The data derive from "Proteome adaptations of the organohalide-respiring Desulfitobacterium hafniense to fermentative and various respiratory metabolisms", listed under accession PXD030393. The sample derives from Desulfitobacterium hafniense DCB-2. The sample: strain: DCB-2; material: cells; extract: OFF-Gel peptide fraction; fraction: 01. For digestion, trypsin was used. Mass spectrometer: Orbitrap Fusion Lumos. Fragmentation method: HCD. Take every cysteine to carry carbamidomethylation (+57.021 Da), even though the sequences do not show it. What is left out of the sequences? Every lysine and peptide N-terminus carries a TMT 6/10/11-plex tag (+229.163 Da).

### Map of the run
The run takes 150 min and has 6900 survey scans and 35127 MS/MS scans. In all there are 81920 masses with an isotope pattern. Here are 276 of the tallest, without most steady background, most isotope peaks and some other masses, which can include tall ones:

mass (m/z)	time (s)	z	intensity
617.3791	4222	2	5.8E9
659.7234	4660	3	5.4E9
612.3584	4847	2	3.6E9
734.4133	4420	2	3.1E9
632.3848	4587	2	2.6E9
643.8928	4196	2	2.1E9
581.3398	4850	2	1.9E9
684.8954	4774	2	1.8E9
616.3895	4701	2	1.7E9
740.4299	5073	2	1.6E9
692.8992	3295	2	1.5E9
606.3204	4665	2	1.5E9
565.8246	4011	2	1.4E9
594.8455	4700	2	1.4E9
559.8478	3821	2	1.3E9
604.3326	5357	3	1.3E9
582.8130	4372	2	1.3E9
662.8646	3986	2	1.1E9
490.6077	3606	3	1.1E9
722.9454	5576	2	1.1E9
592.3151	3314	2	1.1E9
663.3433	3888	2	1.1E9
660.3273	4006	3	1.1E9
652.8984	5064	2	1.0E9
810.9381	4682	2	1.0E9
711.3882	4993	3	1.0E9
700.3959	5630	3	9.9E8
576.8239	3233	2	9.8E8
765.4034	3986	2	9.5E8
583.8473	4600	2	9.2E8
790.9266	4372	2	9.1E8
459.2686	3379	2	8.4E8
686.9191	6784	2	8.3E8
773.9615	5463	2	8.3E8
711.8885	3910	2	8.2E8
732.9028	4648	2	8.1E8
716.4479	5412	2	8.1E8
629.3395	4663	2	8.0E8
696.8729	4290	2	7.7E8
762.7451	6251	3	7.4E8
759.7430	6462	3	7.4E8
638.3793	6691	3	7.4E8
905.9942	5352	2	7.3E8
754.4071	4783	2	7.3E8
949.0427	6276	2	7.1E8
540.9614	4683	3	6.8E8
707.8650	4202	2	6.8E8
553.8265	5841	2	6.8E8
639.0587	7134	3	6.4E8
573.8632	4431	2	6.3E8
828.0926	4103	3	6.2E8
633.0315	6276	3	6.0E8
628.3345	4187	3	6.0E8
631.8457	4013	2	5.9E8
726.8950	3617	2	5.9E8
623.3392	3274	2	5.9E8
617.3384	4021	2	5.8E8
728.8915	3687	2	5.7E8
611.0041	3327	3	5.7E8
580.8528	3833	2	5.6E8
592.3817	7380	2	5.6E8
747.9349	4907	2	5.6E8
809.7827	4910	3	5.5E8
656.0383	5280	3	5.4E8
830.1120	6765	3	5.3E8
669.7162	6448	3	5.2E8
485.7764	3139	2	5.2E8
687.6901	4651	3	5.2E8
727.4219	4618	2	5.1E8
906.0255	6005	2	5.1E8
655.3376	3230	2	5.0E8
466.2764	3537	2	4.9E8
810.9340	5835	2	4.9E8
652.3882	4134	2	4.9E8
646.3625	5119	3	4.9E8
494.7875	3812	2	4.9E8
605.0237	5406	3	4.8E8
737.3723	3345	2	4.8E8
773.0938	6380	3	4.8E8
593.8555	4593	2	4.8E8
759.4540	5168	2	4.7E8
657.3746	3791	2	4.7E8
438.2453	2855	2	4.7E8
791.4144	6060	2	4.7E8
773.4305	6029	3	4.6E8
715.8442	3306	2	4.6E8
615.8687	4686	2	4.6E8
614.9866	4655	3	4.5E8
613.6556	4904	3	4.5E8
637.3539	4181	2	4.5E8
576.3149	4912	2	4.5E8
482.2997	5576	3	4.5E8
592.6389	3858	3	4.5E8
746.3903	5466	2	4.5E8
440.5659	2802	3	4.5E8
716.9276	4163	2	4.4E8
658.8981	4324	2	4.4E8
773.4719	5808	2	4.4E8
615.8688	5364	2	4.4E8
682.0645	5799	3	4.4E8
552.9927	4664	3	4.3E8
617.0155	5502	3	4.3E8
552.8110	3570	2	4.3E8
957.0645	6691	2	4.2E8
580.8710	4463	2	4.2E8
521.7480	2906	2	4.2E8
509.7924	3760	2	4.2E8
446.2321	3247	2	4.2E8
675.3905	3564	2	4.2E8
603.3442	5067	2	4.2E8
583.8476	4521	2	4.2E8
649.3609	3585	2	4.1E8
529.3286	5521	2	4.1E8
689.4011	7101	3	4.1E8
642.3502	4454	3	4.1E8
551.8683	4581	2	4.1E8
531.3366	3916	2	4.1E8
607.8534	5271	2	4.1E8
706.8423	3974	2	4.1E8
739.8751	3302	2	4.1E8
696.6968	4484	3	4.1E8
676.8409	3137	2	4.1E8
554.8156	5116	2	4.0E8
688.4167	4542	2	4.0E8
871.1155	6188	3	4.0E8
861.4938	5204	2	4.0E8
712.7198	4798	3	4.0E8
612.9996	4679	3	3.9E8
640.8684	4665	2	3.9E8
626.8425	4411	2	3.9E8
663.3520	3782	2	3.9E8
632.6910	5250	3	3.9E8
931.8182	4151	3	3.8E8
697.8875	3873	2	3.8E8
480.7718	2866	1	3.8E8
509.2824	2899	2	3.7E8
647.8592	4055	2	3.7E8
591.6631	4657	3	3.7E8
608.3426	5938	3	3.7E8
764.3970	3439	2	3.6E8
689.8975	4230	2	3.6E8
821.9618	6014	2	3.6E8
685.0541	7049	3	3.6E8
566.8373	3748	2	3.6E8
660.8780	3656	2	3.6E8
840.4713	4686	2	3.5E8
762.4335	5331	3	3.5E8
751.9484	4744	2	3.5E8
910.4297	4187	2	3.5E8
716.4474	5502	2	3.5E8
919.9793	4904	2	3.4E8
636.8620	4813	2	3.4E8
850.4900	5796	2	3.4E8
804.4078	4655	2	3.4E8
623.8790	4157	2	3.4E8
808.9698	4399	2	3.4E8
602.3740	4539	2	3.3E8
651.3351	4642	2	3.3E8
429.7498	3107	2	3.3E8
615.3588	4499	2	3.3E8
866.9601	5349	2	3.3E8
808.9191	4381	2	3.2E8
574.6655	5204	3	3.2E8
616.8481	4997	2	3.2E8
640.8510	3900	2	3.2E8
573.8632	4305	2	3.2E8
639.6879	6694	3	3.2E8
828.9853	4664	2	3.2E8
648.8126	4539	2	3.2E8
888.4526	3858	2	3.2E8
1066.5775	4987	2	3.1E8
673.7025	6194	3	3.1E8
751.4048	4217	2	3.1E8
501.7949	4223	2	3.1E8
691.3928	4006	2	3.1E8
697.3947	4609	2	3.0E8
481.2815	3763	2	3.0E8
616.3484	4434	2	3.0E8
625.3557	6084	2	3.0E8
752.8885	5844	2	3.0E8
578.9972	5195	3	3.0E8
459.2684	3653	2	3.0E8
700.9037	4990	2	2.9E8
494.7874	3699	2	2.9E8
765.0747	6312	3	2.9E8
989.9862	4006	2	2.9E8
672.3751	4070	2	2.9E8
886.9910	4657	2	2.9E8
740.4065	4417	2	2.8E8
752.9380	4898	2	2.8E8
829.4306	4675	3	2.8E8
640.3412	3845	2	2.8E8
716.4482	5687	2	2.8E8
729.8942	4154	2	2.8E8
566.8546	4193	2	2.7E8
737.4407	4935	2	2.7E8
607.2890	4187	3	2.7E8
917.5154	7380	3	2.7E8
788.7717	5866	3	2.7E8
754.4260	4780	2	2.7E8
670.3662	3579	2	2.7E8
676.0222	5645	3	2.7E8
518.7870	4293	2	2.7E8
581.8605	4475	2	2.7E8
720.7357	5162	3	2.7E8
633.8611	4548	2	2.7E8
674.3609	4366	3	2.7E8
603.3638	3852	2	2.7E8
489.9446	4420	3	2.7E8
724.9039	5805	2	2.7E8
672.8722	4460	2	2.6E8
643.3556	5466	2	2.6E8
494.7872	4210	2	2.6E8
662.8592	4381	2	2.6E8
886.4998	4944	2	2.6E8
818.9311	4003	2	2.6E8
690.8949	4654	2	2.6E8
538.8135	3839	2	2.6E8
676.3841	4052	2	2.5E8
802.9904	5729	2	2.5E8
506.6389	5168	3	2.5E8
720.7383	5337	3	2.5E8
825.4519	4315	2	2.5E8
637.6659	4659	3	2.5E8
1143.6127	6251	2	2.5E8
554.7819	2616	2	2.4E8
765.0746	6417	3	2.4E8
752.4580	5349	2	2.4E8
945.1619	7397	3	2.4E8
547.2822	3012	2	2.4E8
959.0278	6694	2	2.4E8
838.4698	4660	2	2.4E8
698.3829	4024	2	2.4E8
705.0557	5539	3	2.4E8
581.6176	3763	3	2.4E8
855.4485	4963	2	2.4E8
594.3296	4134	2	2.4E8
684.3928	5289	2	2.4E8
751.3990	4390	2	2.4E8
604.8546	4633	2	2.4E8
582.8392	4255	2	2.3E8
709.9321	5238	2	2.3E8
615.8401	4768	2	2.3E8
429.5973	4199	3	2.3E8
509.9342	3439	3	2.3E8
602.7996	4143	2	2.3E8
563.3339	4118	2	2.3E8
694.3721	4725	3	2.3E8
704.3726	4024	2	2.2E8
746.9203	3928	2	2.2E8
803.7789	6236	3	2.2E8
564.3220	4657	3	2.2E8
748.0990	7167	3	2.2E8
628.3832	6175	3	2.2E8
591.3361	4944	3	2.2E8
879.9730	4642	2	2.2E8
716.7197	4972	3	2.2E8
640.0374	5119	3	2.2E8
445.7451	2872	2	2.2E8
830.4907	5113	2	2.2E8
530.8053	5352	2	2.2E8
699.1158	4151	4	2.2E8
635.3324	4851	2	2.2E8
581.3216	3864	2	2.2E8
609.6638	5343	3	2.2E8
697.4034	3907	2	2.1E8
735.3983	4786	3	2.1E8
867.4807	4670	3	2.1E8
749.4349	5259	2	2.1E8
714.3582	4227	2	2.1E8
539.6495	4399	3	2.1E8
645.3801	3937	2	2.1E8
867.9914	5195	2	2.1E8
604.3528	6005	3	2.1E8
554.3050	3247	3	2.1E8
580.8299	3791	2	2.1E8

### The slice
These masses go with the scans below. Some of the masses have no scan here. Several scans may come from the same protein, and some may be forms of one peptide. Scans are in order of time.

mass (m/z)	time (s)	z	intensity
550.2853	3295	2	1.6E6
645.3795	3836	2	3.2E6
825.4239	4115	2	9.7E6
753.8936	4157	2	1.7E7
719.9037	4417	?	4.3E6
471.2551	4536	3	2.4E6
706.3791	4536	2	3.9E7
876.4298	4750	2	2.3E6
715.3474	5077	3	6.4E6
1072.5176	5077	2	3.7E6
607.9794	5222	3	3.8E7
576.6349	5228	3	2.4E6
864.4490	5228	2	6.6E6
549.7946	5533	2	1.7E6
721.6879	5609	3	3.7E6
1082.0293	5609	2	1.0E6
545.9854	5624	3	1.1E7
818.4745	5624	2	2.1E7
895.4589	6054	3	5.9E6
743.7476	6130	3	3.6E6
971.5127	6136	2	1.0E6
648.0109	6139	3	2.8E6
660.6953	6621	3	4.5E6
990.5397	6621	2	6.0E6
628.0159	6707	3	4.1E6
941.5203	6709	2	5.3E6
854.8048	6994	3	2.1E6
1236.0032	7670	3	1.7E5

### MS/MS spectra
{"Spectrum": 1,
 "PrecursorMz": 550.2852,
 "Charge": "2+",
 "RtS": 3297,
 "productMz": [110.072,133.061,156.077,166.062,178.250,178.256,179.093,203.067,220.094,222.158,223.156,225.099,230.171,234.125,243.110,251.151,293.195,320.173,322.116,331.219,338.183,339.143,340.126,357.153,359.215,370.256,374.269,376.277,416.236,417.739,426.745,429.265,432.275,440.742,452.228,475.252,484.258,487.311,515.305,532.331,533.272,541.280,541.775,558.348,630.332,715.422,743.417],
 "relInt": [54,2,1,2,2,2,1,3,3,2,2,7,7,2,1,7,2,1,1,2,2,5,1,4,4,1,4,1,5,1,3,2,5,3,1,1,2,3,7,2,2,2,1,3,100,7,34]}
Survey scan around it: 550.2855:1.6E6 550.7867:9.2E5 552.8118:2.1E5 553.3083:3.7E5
Candidates:
- EGVDLHSN | 0.99
Fragment matches: imm(H) (110.07), y1 (133.06), y2-NH3 (203.07), y2 (220.09), int(LH-CO) (223.16), int(HS) (225.10), tag ion (230.17), int(LH) (251.15), int(LHS-H2O) (320.17), a1 (331.22), int(LHS) (338.18), y3-H2O (339.14), y3-NH3 (340.13), y3 (357.15), b1 (359.22), b2 (416.24), b6 2+ (440.74), y4-H2O (452.23), b7-H2O 2+ (475.25), b7 2+ (484.26), a3 (487.31), b3 (515.31), precursor-H2O 2+ (541.28), precursor-NH3 2+ (541.78), b4 (630.33), a5 (715.42), b5 (743.42)

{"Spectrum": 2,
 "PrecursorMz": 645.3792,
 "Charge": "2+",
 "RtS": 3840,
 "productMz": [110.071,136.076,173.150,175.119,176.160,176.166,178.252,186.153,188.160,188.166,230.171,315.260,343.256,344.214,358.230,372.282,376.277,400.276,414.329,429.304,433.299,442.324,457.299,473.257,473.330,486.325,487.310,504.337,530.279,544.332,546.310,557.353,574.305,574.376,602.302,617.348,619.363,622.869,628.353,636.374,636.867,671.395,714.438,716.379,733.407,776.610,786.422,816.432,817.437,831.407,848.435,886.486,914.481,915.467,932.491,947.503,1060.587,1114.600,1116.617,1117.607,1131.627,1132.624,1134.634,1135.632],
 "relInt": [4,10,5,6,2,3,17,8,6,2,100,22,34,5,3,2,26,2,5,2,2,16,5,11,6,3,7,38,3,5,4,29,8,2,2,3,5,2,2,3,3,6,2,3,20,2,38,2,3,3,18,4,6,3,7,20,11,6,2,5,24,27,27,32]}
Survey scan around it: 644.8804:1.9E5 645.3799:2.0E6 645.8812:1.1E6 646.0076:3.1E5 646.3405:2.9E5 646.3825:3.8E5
Candidates:
- LVDNDQK | 0.99
Fragment matches: tag ion (230.17), a1 (315.26), b1 (343.26), y1 (376.28), a2 (414.33), b2 (442.32), y2-H2O (486.33), y2-NH3 (487.31), y2 (504.34), b3 (557.35), y3 (619.36), precursor-H2O 2+ (636.37), precursor-NH3 2+ (636.87), b4 (671.40), y4-NH3 (716.38), y4 (733.41), b5 (786.42), y5-NH3 (831.41), y5 (848.44), a6 (886.49), b6 (914.48), y6 (947.50)

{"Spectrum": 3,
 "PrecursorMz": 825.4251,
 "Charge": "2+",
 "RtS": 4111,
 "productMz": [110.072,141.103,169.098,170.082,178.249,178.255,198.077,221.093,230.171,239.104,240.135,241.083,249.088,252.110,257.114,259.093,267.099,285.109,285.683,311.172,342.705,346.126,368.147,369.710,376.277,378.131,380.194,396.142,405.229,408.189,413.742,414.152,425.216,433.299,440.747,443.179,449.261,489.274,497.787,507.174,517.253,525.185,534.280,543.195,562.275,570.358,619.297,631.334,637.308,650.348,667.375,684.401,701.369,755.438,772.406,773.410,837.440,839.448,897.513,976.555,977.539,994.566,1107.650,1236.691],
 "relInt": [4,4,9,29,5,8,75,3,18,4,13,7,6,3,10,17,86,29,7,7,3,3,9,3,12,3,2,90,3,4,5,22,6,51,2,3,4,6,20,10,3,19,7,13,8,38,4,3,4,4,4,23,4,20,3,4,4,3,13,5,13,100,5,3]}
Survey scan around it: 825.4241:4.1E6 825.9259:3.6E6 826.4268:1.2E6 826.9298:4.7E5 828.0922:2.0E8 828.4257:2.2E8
Candidates: unknown

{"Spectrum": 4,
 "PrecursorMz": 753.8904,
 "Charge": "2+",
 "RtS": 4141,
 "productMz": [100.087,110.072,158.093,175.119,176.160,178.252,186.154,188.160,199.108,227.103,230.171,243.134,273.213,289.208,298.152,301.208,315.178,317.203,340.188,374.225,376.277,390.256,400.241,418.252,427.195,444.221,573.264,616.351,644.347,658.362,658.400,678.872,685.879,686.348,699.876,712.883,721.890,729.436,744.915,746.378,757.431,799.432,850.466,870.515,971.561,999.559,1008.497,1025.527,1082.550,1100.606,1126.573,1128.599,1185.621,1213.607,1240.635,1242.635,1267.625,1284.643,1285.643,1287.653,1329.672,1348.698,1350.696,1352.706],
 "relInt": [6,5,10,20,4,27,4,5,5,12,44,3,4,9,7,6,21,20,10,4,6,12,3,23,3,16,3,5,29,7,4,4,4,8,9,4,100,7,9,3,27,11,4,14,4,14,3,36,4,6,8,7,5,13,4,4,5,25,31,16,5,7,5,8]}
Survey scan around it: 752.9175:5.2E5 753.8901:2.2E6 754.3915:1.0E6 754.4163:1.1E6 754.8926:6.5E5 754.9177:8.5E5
Candidates:
- STPEIIEEGM[Oxidation]R | 0.99
Fragment matches: y1-NH3 (158.09), y1 (175.12), tag ion (230.17), a1 (289.21), y3-CH4SO (315.18), b1 (317.20), int(PEI) (340.19), a2 (390.26), b2-H2O (400.24), b2 (418.25), y4-CH4SO (444.22), y5-CH4SO (573.26), a4 (616.35), b4 (644.35), y6-CH4SO (686.35), precursor-CH4SO 2+ (721.89), a5 (729.44), b5 (757.43), y7-CH4SO (799.43), b6 (870.52), a7 (971.56), b7 (999.56), y9-CH4SO (1025.53), a8 (1100.61), y10-CH4SO (1126.57), b8 (1128.60), b9 (1185.62)

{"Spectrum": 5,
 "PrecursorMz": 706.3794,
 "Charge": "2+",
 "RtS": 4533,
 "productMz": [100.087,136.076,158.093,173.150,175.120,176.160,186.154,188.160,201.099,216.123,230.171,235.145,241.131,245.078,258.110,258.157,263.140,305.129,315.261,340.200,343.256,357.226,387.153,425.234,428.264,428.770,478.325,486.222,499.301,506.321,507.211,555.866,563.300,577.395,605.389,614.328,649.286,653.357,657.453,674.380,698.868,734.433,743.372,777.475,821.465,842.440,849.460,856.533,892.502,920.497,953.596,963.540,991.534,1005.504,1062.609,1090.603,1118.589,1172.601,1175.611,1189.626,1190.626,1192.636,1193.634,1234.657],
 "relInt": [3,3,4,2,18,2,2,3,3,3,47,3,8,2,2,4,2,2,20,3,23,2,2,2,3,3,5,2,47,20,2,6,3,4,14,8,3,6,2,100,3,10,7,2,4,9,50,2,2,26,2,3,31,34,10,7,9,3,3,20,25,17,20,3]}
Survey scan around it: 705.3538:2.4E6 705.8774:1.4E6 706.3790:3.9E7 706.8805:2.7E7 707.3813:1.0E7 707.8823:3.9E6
Candidates:
- IYVEDAAVM[Oxidation]R | 0.99
Fragment matches: imm(Y) (136.08), y1-NH3 (158.09), y1 (175.12), tag ion (230.17), int(DAA) (258.11), y2-CH4SO (258.16), y2-NH3 (305.13), a1 (315.26), b1 (343.26), y3-CH4SO (357.23), int(EDAA) (387.15), y4-CH4SO (428.26), a2 (478.33), y5-CH4SO (499.30), b2 (506.32), int(YVED) (507.21), y5 (563.30), a3 (577.40), b3 (605.39), y6-CH4SO (614.33), precursor-CH4SO 2+ (674.38), b4 (734.43), y7-CH4SO (743.37), a5 (821.47), y8-CH4SO (842.44), b5 (849.46), a6 (892.50), b6 (920.50), a7 (963.54), b7 (991.53), y9-CH4SO (1005.50), a8 (1062.61), b8 (1090.60)

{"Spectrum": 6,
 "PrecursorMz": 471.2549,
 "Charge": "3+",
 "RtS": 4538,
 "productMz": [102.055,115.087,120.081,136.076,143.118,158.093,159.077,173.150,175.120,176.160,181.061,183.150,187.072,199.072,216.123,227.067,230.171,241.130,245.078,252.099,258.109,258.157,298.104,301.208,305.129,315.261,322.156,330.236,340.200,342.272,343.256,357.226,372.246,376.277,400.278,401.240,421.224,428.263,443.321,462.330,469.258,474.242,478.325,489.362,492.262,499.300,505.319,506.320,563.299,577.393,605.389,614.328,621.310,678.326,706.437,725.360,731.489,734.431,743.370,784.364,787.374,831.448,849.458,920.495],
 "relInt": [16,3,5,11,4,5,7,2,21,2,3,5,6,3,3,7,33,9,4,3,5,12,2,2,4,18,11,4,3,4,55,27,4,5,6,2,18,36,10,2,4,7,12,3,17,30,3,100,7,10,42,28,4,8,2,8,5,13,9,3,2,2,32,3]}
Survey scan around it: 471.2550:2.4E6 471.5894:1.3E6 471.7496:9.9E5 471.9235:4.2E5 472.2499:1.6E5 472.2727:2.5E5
The same neutral mass as scan 5, in a different charge state and at about the same time. Recurring here: that scan's b1, b2, b3, b4, b5, b6, y1 and y5.
Candidates:
- IYVEDAAVM[Oxidation]R | 0.99
Fragment matches: imm(E) (102.06), imm(Y) (136.08), y1-NH3 (158.09), int(DA-CO) (159.08), y1 (175.12), int(DA) (187.07), int(ED-H2O) (227.07), tag ion (230.17), int(ED) (245.08), int(DAA) (258.11), y2-CH4SO (258.16), y2-NH3 (305.13), a1 (315.26), y2 (322.16), b1 (343.26), y3-CH4SO (357.23), y3 (421.22), y4-CH4SO (428.26), a2 (478.33), y4 (492.26), y5-CH4SO (499.30), b2 (506.32), y5 (563.30), a3 (577.39), b3 (605.39), y6-CH4SO (614.33), y6 (678.33), a4 (706.44), b4 (734.43), y7-CH4SO (743.37), b5-H2O (831.45), b5 (849.46), b6 (920.50)

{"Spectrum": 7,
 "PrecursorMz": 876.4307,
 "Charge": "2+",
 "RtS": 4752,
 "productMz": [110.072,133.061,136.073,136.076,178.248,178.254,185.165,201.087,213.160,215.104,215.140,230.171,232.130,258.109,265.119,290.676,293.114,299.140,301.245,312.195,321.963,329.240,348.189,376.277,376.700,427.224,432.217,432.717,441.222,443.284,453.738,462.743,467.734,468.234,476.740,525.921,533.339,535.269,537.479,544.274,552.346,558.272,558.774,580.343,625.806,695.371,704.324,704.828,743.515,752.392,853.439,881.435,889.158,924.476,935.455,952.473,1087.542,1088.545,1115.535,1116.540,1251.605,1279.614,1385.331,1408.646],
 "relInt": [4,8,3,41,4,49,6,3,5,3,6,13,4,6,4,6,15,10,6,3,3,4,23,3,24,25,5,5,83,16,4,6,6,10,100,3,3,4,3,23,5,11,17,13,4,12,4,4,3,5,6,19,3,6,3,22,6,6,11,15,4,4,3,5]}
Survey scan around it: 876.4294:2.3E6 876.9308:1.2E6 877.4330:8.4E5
Candidates:
- VNHDGEAYYELVN | 0.99
Fragment matches: imm(H) (110.07), y1 (133.06), imm(Y) (136.08), int(LV-CO) (185.17), int(EA) (201.09), int(LV) (213.16), y2-NH3 (215.10), tag ion (230.17), y2 (232.13), int(GEA) (258.11), int(YE-CO) (265.12), int(YE) (293.11), a1 (301.25), b1 (329.24), b6-H2O 2+ (432.22), b6-H2O 2+ isotope (432.72), b6 2+ (441.22), b2 (443.28), b7-H2O 2+ (467.73), b7 2+ (476.74), a3 (552.35), b8 2+ (558.27), b3 (580.34), b4 (695.37), b10 2+ (704.32), b10 2+ isotope (704.83), b5 (752.39), a6 (853.44), b6 (881.44), a7 (924.48), b7-NH3 (935.46), b7 (952.47), a8 (1087.54), a8 isotope (1088.55), b8 (1115.54)

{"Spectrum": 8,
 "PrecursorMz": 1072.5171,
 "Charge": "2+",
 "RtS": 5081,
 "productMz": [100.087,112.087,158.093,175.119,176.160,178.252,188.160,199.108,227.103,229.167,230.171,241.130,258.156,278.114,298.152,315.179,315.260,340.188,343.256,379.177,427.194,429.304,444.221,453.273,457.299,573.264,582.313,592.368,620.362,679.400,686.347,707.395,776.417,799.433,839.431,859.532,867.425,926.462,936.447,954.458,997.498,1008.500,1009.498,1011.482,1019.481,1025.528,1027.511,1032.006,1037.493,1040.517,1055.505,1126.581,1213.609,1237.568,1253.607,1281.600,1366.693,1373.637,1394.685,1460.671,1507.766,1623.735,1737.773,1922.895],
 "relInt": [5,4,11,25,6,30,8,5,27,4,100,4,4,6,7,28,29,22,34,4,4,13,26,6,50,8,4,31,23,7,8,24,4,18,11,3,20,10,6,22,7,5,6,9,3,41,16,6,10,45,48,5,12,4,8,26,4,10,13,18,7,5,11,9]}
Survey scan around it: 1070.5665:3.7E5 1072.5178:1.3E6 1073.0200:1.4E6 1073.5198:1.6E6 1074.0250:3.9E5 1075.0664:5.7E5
Against scan 4, the neutral mass is about 637.25 Da heavier. Recurring here: that scan's y1. Moved by the same mass: that scan's b1 to 954.46 (b6 here), b2 to 1055.51 (b7 here), b4 to 1281.60 (b9 here), b5 to 1394.69 (b10 here), b6 to 1507.77 (b11 here).
Candidates:
- LNYSCSTPEIIEEGM[Oxidation]R | 0.99
Fragment matches: imm(R-NH3) (112.09), y1-NH3 (158.09), y1 (175.12), int(TP) (199.11), int(PE) (227.10), tag ion (230.17), y2-CH4SO (258.16), int(NY) (278.11), y3-CH4SO (315.18), a1 (315.26), int(PEI) (340.19), b1 (343.26), y3 (379.18), a2 (429.30), y4-CH4SO (444.22), int(PEII) (453.27), b2 (457.30), y5-CH4SO (573.26), int(PEIIE) (582.31), a3 (592.37), b3 (620.36), a4 (679.40), y6-CH4SO (686.35), b4 (707.40), y7-CH4SO (799.43), a5 (839.43), b5 (867.43), a6 (926.46), b6-H2O (936.45), b6 (954.46), y9-CH4SO (1025.53), a7 (1027.51), b7-H2O (1037.49), precursor-CH4SO 2+ (1040.52), b7 (1055.51), y10-CH4SO (1126.58), y11-CH4SO (1213.61), a9 (1253.61), b9 (1281.60), a10 (1366.69), y12-CH4SO (1373.64), b10 (1394.69), y13-CH4SO (1460.67), b11 (1507.77), y14-CH4SO (1623.74), y15-CH4SO (1737.77)

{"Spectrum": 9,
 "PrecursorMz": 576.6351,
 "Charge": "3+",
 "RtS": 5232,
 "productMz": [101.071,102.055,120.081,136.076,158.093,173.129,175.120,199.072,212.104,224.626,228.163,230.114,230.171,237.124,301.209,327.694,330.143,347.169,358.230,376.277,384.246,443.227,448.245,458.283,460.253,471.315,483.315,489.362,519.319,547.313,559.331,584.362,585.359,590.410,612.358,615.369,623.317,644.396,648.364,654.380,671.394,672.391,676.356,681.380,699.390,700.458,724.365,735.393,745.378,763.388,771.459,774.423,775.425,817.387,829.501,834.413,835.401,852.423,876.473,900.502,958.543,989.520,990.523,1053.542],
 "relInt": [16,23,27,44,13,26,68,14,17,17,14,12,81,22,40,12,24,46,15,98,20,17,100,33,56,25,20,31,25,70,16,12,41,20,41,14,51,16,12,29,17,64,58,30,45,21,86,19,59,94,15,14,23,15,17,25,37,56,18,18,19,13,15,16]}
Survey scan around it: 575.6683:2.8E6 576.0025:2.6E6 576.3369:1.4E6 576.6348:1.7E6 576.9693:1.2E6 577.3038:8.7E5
Candidates:
- AM[Oxidation]VESIQTYLGDR | 0.99
Fragment matches: imm(Q) (101.07), imm(E) (102.06), imm(Y) (136.08), y1-NH3 (158.09), y1 (175.12), int(QT-H2O) (212.10), int(QT) (230.11), tag ion (230.17), b1 (301.21), y3-NH3 (330.14), y3 (347.17), b2-CH4SO (384.25), y4-NH3 (443.23), b2 (448.25), y4 (460.25), b3-CH4SO (483.32), a3 (519.32), b3 (547.31), b4-CH4SO (612.36), y5 (623.32), a4 (648.36), b4 (676.36), b5-CH4SO (699.39), y6 (724.37), a5 (735.39), b5-H2O (745.38), b5 (763.39), y7-H2O (834.41), y7-NH3 (835.40), y7 (852.42), b6 (876.47)

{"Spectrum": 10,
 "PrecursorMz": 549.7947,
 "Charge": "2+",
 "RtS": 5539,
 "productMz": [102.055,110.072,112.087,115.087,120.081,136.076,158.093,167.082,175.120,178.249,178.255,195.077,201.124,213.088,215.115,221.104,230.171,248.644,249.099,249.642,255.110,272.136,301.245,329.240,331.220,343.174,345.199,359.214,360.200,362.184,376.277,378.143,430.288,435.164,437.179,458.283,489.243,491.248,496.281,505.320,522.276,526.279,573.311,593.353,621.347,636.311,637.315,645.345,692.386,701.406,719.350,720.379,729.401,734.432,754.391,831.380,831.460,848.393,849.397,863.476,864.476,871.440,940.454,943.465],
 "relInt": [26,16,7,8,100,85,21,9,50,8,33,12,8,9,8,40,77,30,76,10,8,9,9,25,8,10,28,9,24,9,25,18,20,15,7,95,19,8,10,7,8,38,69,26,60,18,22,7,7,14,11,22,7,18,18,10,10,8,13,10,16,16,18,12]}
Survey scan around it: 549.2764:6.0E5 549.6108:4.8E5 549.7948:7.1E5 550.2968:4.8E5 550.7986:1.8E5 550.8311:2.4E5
Candidates:
- DIDFFGR | 0.98
Fragment matches: imm(R-NH3) (112.09), imm(F) (120.08), y1-NH3 (158.09), y1 (175.12), y2-NH3 (215.12), tag ion (230.17), b1 (345.20), y3-NH3 (362.18), a2 (430.29), b2 (458.28), y4 (526.28), b3 (573.31), a4 (692.39), b4 (720.38), y6 (754.39)
Likely interfering peptide: VEYIEM[Oxidation]FEANR (3+, m/z 549.28): y3 (360.20), y4 (489.24), b3 (621.35), y5 (636.31), b4 (734.43), b5 (863.48)

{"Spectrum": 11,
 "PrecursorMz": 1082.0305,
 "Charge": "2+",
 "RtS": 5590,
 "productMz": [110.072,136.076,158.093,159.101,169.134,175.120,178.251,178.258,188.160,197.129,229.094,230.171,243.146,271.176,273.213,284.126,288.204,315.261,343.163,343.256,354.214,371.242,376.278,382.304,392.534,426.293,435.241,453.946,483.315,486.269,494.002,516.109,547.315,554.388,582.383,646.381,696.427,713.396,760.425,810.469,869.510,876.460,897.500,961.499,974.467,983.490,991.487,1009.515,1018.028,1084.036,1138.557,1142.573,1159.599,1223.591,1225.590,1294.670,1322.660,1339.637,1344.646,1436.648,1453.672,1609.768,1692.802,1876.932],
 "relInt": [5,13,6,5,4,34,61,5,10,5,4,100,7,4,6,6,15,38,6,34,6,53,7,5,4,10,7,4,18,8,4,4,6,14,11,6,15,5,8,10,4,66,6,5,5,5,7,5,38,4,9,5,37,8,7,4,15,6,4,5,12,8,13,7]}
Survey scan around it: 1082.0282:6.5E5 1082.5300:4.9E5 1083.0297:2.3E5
Candidates:
- LM[Oxidation]GVNNSFDYVQDM[Oxidation]IR | 0.98
Fragment matches: imm(Y) (136.08), y1-NH3 (158.09), y1 (175.12), tag ion (230.17), y2-NH3 (271.18), y2 (288.20), a1 (315.26), int(VQD) (343.16), b1 (343.26), y3-CH4SO (371.24), b2-CH4SO (426.29), y3 (435.24), b3-CH4SO (483.32), y4-CH4SO (486.27), b3 (547.32), b4-CH4SO (582.38), b4 (646.38), b5-CH4SO (696.43), y6-CH4SO (713.40), b5 (760.43), b6-CH4SO (810.47), y7-CH4SO (876.46), b7-CH4SO (897.50), b7 (961.50), y8-CH4SO (991.49), y9-CH4SO (1138.56), b9-CH4SO (1159.60), b9 (1223.59), y10-CH4SO (1225.59), b10-CH4SO (1322.66), y11-CH4SO (1339.64), y12-CH4SO (1453.67), y14-CH4SO (1609.77)

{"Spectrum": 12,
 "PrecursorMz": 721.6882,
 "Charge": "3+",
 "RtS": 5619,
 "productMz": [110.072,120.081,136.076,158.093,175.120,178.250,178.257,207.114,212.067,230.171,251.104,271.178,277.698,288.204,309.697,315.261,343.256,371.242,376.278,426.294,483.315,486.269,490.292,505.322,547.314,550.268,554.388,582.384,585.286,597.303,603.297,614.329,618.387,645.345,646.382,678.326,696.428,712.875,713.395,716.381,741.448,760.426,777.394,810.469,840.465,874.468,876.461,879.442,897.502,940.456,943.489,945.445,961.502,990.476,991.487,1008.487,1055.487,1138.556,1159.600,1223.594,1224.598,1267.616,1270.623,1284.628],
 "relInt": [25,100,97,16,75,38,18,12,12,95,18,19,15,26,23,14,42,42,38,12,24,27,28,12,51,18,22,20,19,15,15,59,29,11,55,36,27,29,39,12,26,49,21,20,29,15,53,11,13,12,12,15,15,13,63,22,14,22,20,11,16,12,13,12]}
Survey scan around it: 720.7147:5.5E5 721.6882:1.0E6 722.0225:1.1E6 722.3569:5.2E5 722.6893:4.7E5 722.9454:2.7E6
The same neutral mass as scan 11, at another charge and at about the same time. Recurring here: scan 11's b1, b3, b4, b5, b7, b9, y1 and y2.
Candidates:
- LM[Oxidation]GVNNSFDYVQDM[Oxidation]IR | 0.99
Fragment matches: imm(F) (120.08), imm(Y) (136.08), y1-NH3 (158.09), y1 (175.12), tag ion (230.17), y2-NH3 (271.18), y2 (288.20), a1 (315.26), b1 (343.26), y3-CH4SO (371.24), b2-CH4SO (426.29), b3-CH4SO (483.32), y4-CH4SO (486.27), b2 (490.29), b3 (547.31), y4 (550.27), b4-CH4SO (582.38), y5-CH4SO (614.33), a4 (618.39), b4 (646.38), y5 (678.33), b5-CH4SO (696.43), y6-CH4SO (713.40), b5 (760.43), y6 (777.39), b6-CH4SO (810.47), b6 (874.47), y7-CH4SO (876.46), b7-CH4SO (897.50), y7 (940.46), b7-H2O (943.49), b7 (961.50), y8-CH4SO (991.49), y8 (1055.49), y9-CH4SO (1138.56), b9-CH4SO (1159.60), b9 (1223.59), b9 isotope (1224.60)

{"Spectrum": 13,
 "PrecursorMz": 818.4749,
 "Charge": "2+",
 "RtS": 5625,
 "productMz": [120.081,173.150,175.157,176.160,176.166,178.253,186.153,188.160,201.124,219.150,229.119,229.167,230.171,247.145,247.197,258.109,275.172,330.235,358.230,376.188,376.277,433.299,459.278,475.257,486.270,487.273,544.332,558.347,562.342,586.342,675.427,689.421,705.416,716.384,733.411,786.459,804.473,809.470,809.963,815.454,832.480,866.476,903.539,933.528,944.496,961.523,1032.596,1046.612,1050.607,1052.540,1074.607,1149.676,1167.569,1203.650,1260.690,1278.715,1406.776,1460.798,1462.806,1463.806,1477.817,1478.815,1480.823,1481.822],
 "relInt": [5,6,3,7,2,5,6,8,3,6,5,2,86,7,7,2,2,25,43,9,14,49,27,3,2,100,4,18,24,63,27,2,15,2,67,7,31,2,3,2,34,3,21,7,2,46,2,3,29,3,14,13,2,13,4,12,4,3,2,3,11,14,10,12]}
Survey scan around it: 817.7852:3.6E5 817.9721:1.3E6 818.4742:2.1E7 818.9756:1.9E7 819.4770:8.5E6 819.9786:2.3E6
Candidates:
- QEVFVELEGK | 0.99
Fragment matches: imm(F) (120.08), int(EV-CO) (201.12), int(VF-CO) (219.15), int(EV) (229.12), tag ion (230.17), int(VF) (247.15), a1 (330.24), b1 (358.23), int(EVF) (376.19), y1 (376.28), y2 (433.30), a2 (459.28), int(EVFV) (475.26), b2 (487.27), y3-H2O (544.33), a3 (558.35), y3 (562.34), b3 (586.34), y4 (675.43), a4 (705.42), b4-NH3 (716.38), b4 (733.41), y5-H2O (786.46), y5 (804.47), precursor-H2O 2+ (809.47), precursor-NH3 2+ (809.96), b5-NH3 (815.45), b5 (832.48), y6 (903.54), a6 (933.53), b6-NH3 (944.50), b6 (961.52), y7-H2O (1032.60), a7 (1046.61), y7 (1050.61), b7 (1074.61), y8 (1149.68), b8 (1203.65), y9 (1278.72)

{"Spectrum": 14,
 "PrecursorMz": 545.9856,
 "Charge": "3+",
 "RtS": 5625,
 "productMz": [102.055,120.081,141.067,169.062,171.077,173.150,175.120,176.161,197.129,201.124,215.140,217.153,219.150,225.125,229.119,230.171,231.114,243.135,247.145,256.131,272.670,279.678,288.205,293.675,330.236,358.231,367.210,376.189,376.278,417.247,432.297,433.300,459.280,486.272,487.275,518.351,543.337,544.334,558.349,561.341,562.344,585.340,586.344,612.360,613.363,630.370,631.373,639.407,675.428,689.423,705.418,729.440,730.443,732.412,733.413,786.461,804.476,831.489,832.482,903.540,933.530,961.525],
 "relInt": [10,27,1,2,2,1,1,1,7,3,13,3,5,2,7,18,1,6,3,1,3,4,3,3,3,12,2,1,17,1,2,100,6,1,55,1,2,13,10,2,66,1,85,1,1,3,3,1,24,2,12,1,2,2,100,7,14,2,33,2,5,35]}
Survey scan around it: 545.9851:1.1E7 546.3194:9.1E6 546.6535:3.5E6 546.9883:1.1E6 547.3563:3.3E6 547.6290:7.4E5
The same neutral mass as scan 13, at another charge and at about the same time. Recurring here: scan 13's b5, b6, y1, y2, y3, y4, y5 and y6.
Candidates:
- QEVFVELEGK | 0.99
Fragment matches: imm(E) (102.06), imm(F) (120.08), int(EV-CO) (201.12), int(EL-CO) (215.14), y2 2+ (217.15), int(VF-CO) (219.15), int(EL-H2O) (225.13), int(EV) (229.12), tag ion (230.17), int(EL) (243.14), int(VF) (247.15), y3-H2O 2+ (272.67), a1 (330.24), b1 (358.23), int(EVF) (376.19), y1 (376.28), y2 (433.30), a2 (459.28), b2 (487.28), y3-H2O (544.33), a3 (558.35), y3 (562.34), b3 (586.34), y4 (675.43), a4 (705.42), b4 (733.41), y5-H2O (786.46), y5 (804.48), b5 (832.48), y6 (903.54), a6 (933.53), b6 (961.53)

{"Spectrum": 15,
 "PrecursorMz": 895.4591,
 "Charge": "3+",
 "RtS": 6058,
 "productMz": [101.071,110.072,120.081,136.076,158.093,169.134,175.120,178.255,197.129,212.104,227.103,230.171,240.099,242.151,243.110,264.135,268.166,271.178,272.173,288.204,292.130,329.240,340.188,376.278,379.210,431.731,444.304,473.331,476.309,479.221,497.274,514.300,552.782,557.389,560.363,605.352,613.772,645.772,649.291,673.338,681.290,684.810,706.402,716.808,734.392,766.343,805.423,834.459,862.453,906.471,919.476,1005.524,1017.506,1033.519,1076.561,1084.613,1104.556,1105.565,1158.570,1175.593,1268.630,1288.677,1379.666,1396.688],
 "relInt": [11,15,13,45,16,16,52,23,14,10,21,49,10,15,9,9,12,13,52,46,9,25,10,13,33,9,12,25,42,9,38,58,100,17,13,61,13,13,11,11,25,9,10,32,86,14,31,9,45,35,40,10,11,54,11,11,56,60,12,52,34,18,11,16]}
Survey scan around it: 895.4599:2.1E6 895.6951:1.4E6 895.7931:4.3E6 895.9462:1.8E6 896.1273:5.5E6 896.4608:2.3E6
Candidates:
- VFEEQGNAALQYAQTAGYPELR | 0.99
Fragment matches: imm(Q) (101.07), imm(F) (120.08), imm(Y) (136.08), y1-NH3 (158.09), y1 (175.12), int(PE) (227.10), tag ion (230.17), int(LQ) (242.15), int(GNA) (243.11), int(QY-CO) (264.14), y2-NH3 (271.18), y2 (288.20), int(QY) (292.13), b1 (329.24), int(PEL) (340.19), b2 (476.31), y4-NH3 (497.27), y4 (514.30), b3 (605.35), a4 (706.40), b4 (734.39), y7 (805.42), a5 (834.46), b5 (862.45), y8 (906.47), b6 (919.48), a7 (1005.52), y9-NH3 (1017.51), b7 (1033.52), a8 (1076.56), b8 (1104.56), y10 (1105.57), b9-NH3 (1158.57), b9 (1175.59), y11 (1268.63), b10 (1288.68), y12-NH3 (1379.67), y12 (1396.69)

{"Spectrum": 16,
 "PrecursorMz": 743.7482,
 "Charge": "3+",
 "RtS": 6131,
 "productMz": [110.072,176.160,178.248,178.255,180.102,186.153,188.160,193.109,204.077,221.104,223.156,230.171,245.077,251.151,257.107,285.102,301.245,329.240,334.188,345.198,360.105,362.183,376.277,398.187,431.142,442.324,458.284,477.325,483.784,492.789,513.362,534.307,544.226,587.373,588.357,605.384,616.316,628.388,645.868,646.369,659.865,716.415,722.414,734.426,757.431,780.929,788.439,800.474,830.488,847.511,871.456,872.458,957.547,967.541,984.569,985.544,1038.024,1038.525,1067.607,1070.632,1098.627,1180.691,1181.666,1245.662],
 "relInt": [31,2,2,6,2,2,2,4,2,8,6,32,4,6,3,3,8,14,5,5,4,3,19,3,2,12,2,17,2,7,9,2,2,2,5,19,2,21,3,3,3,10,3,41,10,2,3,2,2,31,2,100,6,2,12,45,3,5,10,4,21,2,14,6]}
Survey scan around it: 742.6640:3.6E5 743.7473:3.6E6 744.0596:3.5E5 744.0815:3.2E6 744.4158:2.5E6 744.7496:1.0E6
Candidates:
- VLADEDIIM[Oxidation]HLEQTK | 0.99
Fragment matches: imm(H) (110.07), int(HL-CO) (223.16), tag ion (230.17), int(DE) (245.08), int(HL) (251.15), int(M[Oxidation]H-CO) (257.11), int(M[Oxidation]H) (285.10), a1 (301.25), b1 (329.24), int(DED) (360.11), y1 (376.28), int(IM[Oxidation]H) (398.19), int(ADED) (431.14), b2 (442.32), y2 (477.33), y6-H2O 2+ (483.78), y6 2+ (492.79), b3 (513.36), y3-H2O (587.37), y3-NH3 (588.36), y3 (605.38), b4 (628.39), y4-H2O (716.42), precursor-CH4SO 3+ (722.41), y4 (734.43), b5 (757.43), y5-NH3 (830.49), y5 (847.51), b6 (872.46), a7 (957.55), b7-H2O (967.54), y6 (984.57), b7 (985.54), y7-CH4SO (1067.61), a8 (1070.63), b8 (1098.63), y8-CH4SO (1180.69), b9-CH4SO (1181.67), b9 (1245.66)

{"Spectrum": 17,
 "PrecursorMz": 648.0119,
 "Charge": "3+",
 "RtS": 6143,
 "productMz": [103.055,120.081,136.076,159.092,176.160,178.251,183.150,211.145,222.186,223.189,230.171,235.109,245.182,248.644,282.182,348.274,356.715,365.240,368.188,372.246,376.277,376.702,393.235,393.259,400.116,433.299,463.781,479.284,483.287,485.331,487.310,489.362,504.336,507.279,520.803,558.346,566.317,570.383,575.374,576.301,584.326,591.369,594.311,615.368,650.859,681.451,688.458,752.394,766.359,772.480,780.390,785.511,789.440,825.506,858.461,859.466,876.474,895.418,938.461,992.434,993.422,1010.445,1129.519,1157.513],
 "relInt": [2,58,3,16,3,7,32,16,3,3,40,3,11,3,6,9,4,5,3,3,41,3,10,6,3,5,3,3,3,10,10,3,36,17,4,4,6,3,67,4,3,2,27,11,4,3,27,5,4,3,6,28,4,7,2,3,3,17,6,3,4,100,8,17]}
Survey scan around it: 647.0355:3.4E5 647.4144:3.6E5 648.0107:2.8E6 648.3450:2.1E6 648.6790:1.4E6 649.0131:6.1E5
Candidates:
- YNSWDDFPLAQK | 0.99
Fragment matches: imm(F) (120.08), imm(Y) (136.08), imm(W) (159.09), int(PL-CO) (183.15), int(PL) (211.15), tag ion (230.17), int(PLA) (282.18), a1 (365.24), y1 (376.28), b1 (393.24), y5 2+ (393.26), a2 (479.28), y2-NH3 (487.31), y2 (504.34), b2 (507.28), y3-NH3 (558.35), a3 (566.32), y3 (575.37), b3-H2O (576.30), b3 (594.31), y4 (688.46), a4 (752.39), b4 (780.39), y5 (785.51), b5 (895.42), b6-H2O (992.43), b6-NH3 (993.42), b6 (1010.45), a7 (1129.52), b7 (1157.51)

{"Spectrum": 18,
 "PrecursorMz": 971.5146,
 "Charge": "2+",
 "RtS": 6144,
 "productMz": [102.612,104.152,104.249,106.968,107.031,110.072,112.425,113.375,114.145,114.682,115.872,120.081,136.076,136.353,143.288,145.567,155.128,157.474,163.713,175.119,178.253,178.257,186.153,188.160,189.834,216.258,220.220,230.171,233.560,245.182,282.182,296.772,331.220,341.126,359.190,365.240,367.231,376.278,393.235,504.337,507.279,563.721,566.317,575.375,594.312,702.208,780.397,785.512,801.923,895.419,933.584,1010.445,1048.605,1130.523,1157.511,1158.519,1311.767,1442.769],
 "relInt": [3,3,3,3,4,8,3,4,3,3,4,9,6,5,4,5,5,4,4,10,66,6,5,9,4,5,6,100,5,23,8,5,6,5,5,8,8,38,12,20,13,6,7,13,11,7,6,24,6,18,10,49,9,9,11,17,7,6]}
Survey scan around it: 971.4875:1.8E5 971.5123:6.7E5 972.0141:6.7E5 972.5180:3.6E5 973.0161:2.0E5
Same neutral mass as scan 17, at another charge and at about the same time. Recurring here: scan 17's b4, b5, b6, b7, y1, y2, y3 and y5.
Candidates:
- YNSWDDFPLAQK | 0.99
Fragment matches: imm(F) (120.08), imm(Y) (136.08), tag ion (230.17), int(PLA) (282.18), a1 (365.24), y1 (376.28), b1 (393.24), y2 (504.34), b2 (507.28), a3 (566.32), y3 (575.38), b3 (594.31), b4 (780.40), y5 (785.51), b5 (895.42), b6 (1010.45), b7 (1157.51)

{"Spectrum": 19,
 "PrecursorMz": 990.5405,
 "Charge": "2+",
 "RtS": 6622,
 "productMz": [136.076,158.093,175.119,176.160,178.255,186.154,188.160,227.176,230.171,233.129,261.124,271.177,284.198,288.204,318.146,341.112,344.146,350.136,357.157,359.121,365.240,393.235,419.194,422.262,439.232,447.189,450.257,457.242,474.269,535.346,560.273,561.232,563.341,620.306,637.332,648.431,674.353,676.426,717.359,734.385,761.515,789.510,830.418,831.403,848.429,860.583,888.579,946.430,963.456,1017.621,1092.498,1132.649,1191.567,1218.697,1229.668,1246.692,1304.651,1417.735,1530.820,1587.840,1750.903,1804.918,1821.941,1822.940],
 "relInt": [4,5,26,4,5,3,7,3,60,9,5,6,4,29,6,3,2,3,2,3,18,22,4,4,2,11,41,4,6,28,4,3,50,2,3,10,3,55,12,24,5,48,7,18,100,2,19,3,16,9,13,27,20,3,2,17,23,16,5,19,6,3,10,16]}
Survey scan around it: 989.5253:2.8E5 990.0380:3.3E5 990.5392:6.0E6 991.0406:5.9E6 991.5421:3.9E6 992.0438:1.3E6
Candidates:
- YGLLLVEDNPYGELR | 0.99
Fragment matches: imm(Y) (136.08), y1-NH3 (158.09), y1 (175.12), int(LL) (227.18), tag ion (230.17), int(PY-CO) (233.13), int(PY) (261.12), y2-NH3 (271.18), int(GLL) (284.20), y2 (288.20), int(PYG) (318.15), int(EDN-H2O) (341.11), int(VED) (344.15), int(YGE) (350.14), int(EDN) (359.12), a1 (365.24), b1 (393.24), a2 (422.26), int(PYGE) (447.19), b2 (450.26), y4-NH3 (457.24), y4 (474.27), a3 (535.35), int(PYGEL) (560.27), b3 (563.34), y5-NH3 (620.31), y5 (637.33), a4 (648.43), b4 (676.43), y6-NH3 (717.36), y6 (734.39), a5 (761.52), b5 (789.51), y7-H2O (830.42), y7-NH3 (831.40), y7 (848.43), a6 (860.58), b6 (888.58), y8-NH3 (946.43), y8 (963.46), b7 (1017.62), y9 (1092.50), b8 (1132.65), y10 (1191.57), a9 (1218.70), b9-NH3 (1229.67), b9 (1246.69), y11 (1304.65), y12 (1417.74), y13 (1530.82), y14 (1587.84)

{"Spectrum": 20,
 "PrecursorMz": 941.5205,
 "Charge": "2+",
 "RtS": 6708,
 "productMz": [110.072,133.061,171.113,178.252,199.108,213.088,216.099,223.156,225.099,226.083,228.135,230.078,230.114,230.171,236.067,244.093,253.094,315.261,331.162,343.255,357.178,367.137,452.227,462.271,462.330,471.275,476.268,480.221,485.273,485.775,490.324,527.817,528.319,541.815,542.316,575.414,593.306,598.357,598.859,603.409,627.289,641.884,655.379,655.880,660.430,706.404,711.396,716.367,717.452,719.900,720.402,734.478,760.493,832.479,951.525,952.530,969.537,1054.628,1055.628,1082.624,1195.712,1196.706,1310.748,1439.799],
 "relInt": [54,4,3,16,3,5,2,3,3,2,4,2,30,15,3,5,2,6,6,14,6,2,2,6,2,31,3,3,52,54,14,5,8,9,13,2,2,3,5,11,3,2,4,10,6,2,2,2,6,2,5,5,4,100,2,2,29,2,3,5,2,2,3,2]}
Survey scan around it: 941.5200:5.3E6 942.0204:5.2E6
Candidates:
- LFLGGDHILNEITPN | 0.99
Fragment matches: imm(H) (110.07), y1 (133.06), int(LG) (171.11), int(TP) (199.11), y2-NH3 (213.09), int(NE-CO) (216.10), int(DH-CO) (225.10), int(NE-H2O) (226.08), int(LN) (228.14), int(GGD) (230.08), y2 (230.11), tag ion (230.17), int(NE) (244.09), int(DH) (253.09), a1 (315.26), y3 (331.16), b1 (343.26), int(LNE) (357.18), int(GGDH) (367.14), a2 (462.33), b7-H2O 2+ (476.27), b7 2+ (485.27), b7 2+ isotope (485.78), b2 (490.32), b8 2+ (541.82), b8 2+ isotope (542.32), a3 (575.41), b9 2+ (598.36), b9 2+ isotope (598.86), b3 (603.41), b10 2+ (655.38), b4 (660.43), b5 (717.45), b11 2+ (719.90), b6 (832.48), b7-H2O (951.53), b7-H2O isotope (952.53), b7 (969.54), a8 (1054.63), a8 isotope (1055.63), b8 (1082.62), b9 (1195.71), b9 isotope (1196.71)

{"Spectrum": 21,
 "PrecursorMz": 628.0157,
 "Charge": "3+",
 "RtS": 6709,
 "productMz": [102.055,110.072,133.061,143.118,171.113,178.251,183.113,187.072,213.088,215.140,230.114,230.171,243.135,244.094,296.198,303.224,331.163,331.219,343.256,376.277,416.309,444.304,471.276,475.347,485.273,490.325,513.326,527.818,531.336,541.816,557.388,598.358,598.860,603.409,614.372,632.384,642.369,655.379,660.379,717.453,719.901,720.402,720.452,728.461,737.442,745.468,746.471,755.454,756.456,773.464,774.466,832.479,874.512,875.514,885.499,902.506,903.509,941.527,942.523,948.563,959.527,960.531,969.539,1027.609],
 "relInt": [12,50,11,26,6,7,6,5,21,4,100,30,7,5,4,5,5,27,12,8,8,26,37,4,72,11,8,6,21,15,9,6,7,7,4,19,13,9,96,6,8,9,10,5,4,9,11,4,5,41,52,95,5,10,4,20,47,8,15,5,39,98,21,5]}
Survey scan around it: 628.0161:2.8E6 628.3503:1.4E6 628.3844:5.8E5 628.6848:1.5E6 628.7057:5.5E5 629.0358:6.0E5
Same neutral mass as scan 20, in a different charge state and at about the same time. Shared peaks include scan 20's b7 2+, b8 2+, b9 2+, b10 2+, b11 2+, y1, y2 and y3.
Candidates:
- LFLGGDHILNEITPN | 0.99
Fragment matches: imm(E) (102.06), imm(H) (110.07), y1 (133.06), y2-NH3 (213.09), y2 (230.11), tag ion (230.17), y3 (331.16), b1 (343.26), b7 2+ (485.27), b2 (490.33), b8 2+ (541.82), b9 2+ (598.36), b9 2+ isotope (598.86), b3 (603.41), b10 2+ (655.38), b5 (717.45), b11 2+ (719.90), b11 2+ isotope (720.40), b6 (832.48), precursor 2+ (941.53), b7 (969.54)

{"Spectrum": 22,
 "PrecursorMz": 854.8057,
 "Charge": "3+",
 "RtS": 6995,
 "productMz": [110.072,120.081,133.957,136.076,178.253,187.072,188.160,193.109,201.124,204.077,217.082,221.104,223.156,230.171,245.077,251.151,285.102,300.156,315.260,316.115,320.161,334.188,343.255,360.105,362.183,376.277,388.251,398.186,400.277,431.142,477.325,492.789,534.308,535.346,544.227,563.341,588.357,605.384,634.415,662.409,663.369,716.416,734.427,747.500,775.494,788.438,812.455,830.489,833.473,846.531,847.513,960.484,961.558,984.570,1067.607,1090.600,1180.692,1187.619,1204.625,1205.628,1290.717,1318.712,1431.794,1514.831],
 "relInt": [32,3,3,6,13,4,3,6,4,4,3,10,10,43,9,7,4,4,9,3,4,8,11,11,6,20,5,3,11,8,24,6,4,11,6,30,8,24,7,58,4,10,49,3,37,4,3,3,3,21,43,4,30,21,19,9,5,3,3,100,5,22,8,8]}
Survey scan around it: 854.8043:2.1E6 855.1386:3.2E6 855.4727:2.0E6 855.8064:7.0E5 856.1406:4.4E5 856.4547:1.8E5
Against scan 16, this peptide measures about 333.17 Da heavier. The peaks in common include scan 16's y1, y2, y3, y4, y5, y6 and y6 2+. Moved by the same mass: that scan's b1 to 662.41 (b4 here), b2 to 775.49 (b5 here), b3 to 846.53 (b6 here), b4 to 961.56 (b7 here), b5 to 1090.60 (b8 here).
Candidates:
- IGYVLADEDIIM[Oxidation]HLEQTK | 0.99
Fragment matches: imm(H) (110.07), imm(Y) (136.08), int(AD) (187.07), int(DE-CO) (217.08), int(HL-CO) (223.16), tag ion (230.17), int(DE) (245.08), int(HL) (251.15), int(M[Oxidation]H) (285.10), int(LAD) (300.16), a1 (315.26), int(ADE) (316.12), int(GYV) (320.16), b1 (343.26), int(DED) (360.11), y1 (376.28), int(IM[Oxidation]H) (398.19), b2 (400.28), int(ADED) (431.14), y2 (477.33), y6 2+ (492.79), a3 (535.35), b3 (563.34), y3-NH3 (588.36), y3 (605.38), a4 (634.42), b4 (662.41), y4-H2O (716.42), y4 (734.43), a5 (747.50), b5 (775.49), y5-NH3 (830.49), precursor-CH4SO 3+ (833.47), b6 (846.53), y5 (847.51), b7 (961.56), y6 (984.57), y7-CH4SO (1067.61), b8 (1090.60), y8-CH4SO (1180.69), b9-H2O (1187.62), b9 (1205.63), a10 (1290.72), b10 (1318.71), b11 (1431.79), b12-CH4SO (1514.83)

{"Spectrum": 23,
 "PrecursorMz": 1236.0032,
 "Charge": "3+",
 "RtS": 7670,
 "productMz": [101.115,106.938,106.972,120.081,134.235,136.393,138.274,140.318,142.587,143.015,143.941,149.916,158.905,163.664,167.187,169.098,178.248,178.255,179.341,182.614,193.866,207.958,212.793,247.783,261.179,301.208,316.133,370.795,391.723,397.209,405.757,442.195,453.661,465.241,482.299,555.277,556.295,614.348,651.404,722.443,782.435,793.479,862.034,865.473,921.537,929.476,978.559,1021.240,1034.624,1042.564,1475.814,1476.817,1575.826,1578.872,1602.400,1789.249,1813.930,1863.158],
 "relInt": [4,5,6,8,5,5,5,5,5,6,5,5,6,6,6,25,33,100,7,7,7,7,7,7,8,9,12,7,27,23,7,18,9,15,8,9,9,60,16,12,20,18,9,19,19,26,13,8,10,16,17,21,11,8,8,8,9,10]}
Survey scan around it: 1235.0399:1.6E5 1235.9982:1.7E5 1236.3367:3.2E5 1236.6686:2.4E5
Candidates:
- AAQNPAM[Oxidation]ISFAGGLPALDLFPTQDLQAAFQK | 0.90
Fragment matches: imm(F) (120.08), b1 (301.21), int(PAM[Oxidation]) (316.13), int(PALD) (397.21), int(PTQD) (442.20), b3-H2O (482.30), int(PTQDL) (555.28), b4 (614.35), y3 (651.40), y4 (722.44), b6 (782.44), y5 (793.48), b7-CH4SO (865.47), y6 (921.54), b7 (929.48), b8-CH4SO (978.56), y7 (1034.62), b8 (1042.56), y11 (1475.81), y11 isotope (1476.82)

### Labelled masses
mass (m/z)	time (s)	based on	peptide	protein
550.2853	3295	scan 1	EGVDLHSN	Putative transcriptional regulator, GntR family (B8G2F6)
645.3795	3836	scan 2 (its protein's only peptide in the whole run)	LVDNDQK	Peptidase M23 (B8FYY3) (rests on one peptide)
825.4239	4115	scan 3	unknown	-
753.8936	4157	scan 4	STPEIIEEGM[Oxidation]R	Putative transcriptional regulator, GntR family (B8G2F6)
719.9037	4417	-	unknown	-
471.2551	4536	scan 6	IYVEDAAVM[Oxidation]R	Anti-sigma factor antagonist (B8FVN4)
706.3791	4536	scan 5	IYVEDAAVM[Oxidation]R	Anti-sigma factor antagonist (B8FVN4)
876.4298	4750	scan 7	VNHDGEAYYELVN	Beta-lactamase domain protein (B8FYI6)
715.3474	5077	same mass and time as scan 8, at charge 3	LNYSCSTPEIIEEGM[Oxidation]R	Putative transcriptional regulator, GntR family (B8G2F6)
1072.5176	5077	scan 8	LNYSCSTPEIIEEGM[Oxidation]R	Putative transcriptional regulator, GntR family (B8G2F6)
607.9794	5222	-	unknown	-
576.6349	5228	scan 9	AM[Oxidation]VESIQTYLGDR	Putative transcriptional regulator, GntR family (B8G2F6)
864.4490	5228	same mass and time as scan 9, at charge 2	AM[Oxidation]VESIQTYLGDR	Putative transcriptional regulator, GntR family (B8G2F6)
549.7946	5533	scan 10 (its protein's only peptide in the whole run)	DIDFFGR	Diguanylate cyclase (B8FXR2) (rests on one peptide)
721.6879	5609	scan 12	LM[Oxidation]GVNNSFDYVQDM[Oxidation]IR	Putative transcriptional regulator, GntR family (B8G2F6)
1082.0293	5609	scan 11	LM[Oxidation]GVNNSFDYVQDM[Oxidation]IR	Putative transcriptional regulator, GntR family (B8G2F6)
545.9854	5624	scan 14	QEVFVELEGK	Anti-sigma factor antagonist (B8FVN4)
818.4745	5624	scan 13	QEVFVELEGK	Anti-sigma factor antagonist (B8FVN4)
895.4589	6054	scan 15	VFEEQGNAALQYAQTAGYPELR	Putative transcriptional regulator, GntR family (B8G2F6)
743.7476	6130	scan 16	VLADEDIIM[Oxidation]HLEQTK	Putative transcriptional regulator, GntR family (B8G2F6)
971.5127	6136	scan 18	YNSWDDFPLAQK	Beta-lactamase domain protein (B8FYI6)
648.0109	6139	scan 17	YNSWDDFPLAQK	Beta-lactamase domain protein (B8FYI6)
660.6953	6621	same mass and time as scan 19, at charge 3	YGLLLVEDNPYGELR	Putative transcriptional regulator, GntR family (B8G2F6)
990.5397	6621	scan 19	YGLLLVEDNPYGELR	Putative transcriptional regulator, GntR family (B8G2F6)
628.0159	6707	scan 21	LFLGGDHILNEITPN	Beta-lactamase domain protein (B8FYI6)
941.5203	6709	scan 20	LFLGGDHILNEITPN	Beta-lactamase domain protein (B8FYI6)
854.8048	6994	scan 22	IGYVLADEDIIM[Oxidation]HLEQTK	Putative transcriptional regulator, GntR family (B8G2F6)
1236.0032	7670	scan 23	AAQNPAM[Oxidation]ISFAGGLPALDLFPTQDLQAAFQK	Putative transcriptional regulator, GntR family (B8G2F6)

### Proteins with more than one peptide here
- Scans 1, 4, 8, 9, 11, 12, 15, 16, 19, 22 and 23: 10 peptides of Putative transcriptional regulator, GntR family (Dhaf_3288, B8G2F6). These scans cover residues 21-73, 193-207, 239-264, 297-309, 325-340 and 363-378 of its 386 residues.
- Scans 5, 6, 13 and 14: 2 peptides of Anti-sigma factor antagonist (Dhaf_4431, B8FVN4). These scans cover residues 10-29 of its 100 residues.
- Scans 7, 17, 18, 20 and 21: 3 peptides of Beta-lactamase domain protein (Dhaf_1013, B8FYI6). These scans cover residues 180-194, 276-287 and 310-322 of its 322 residues.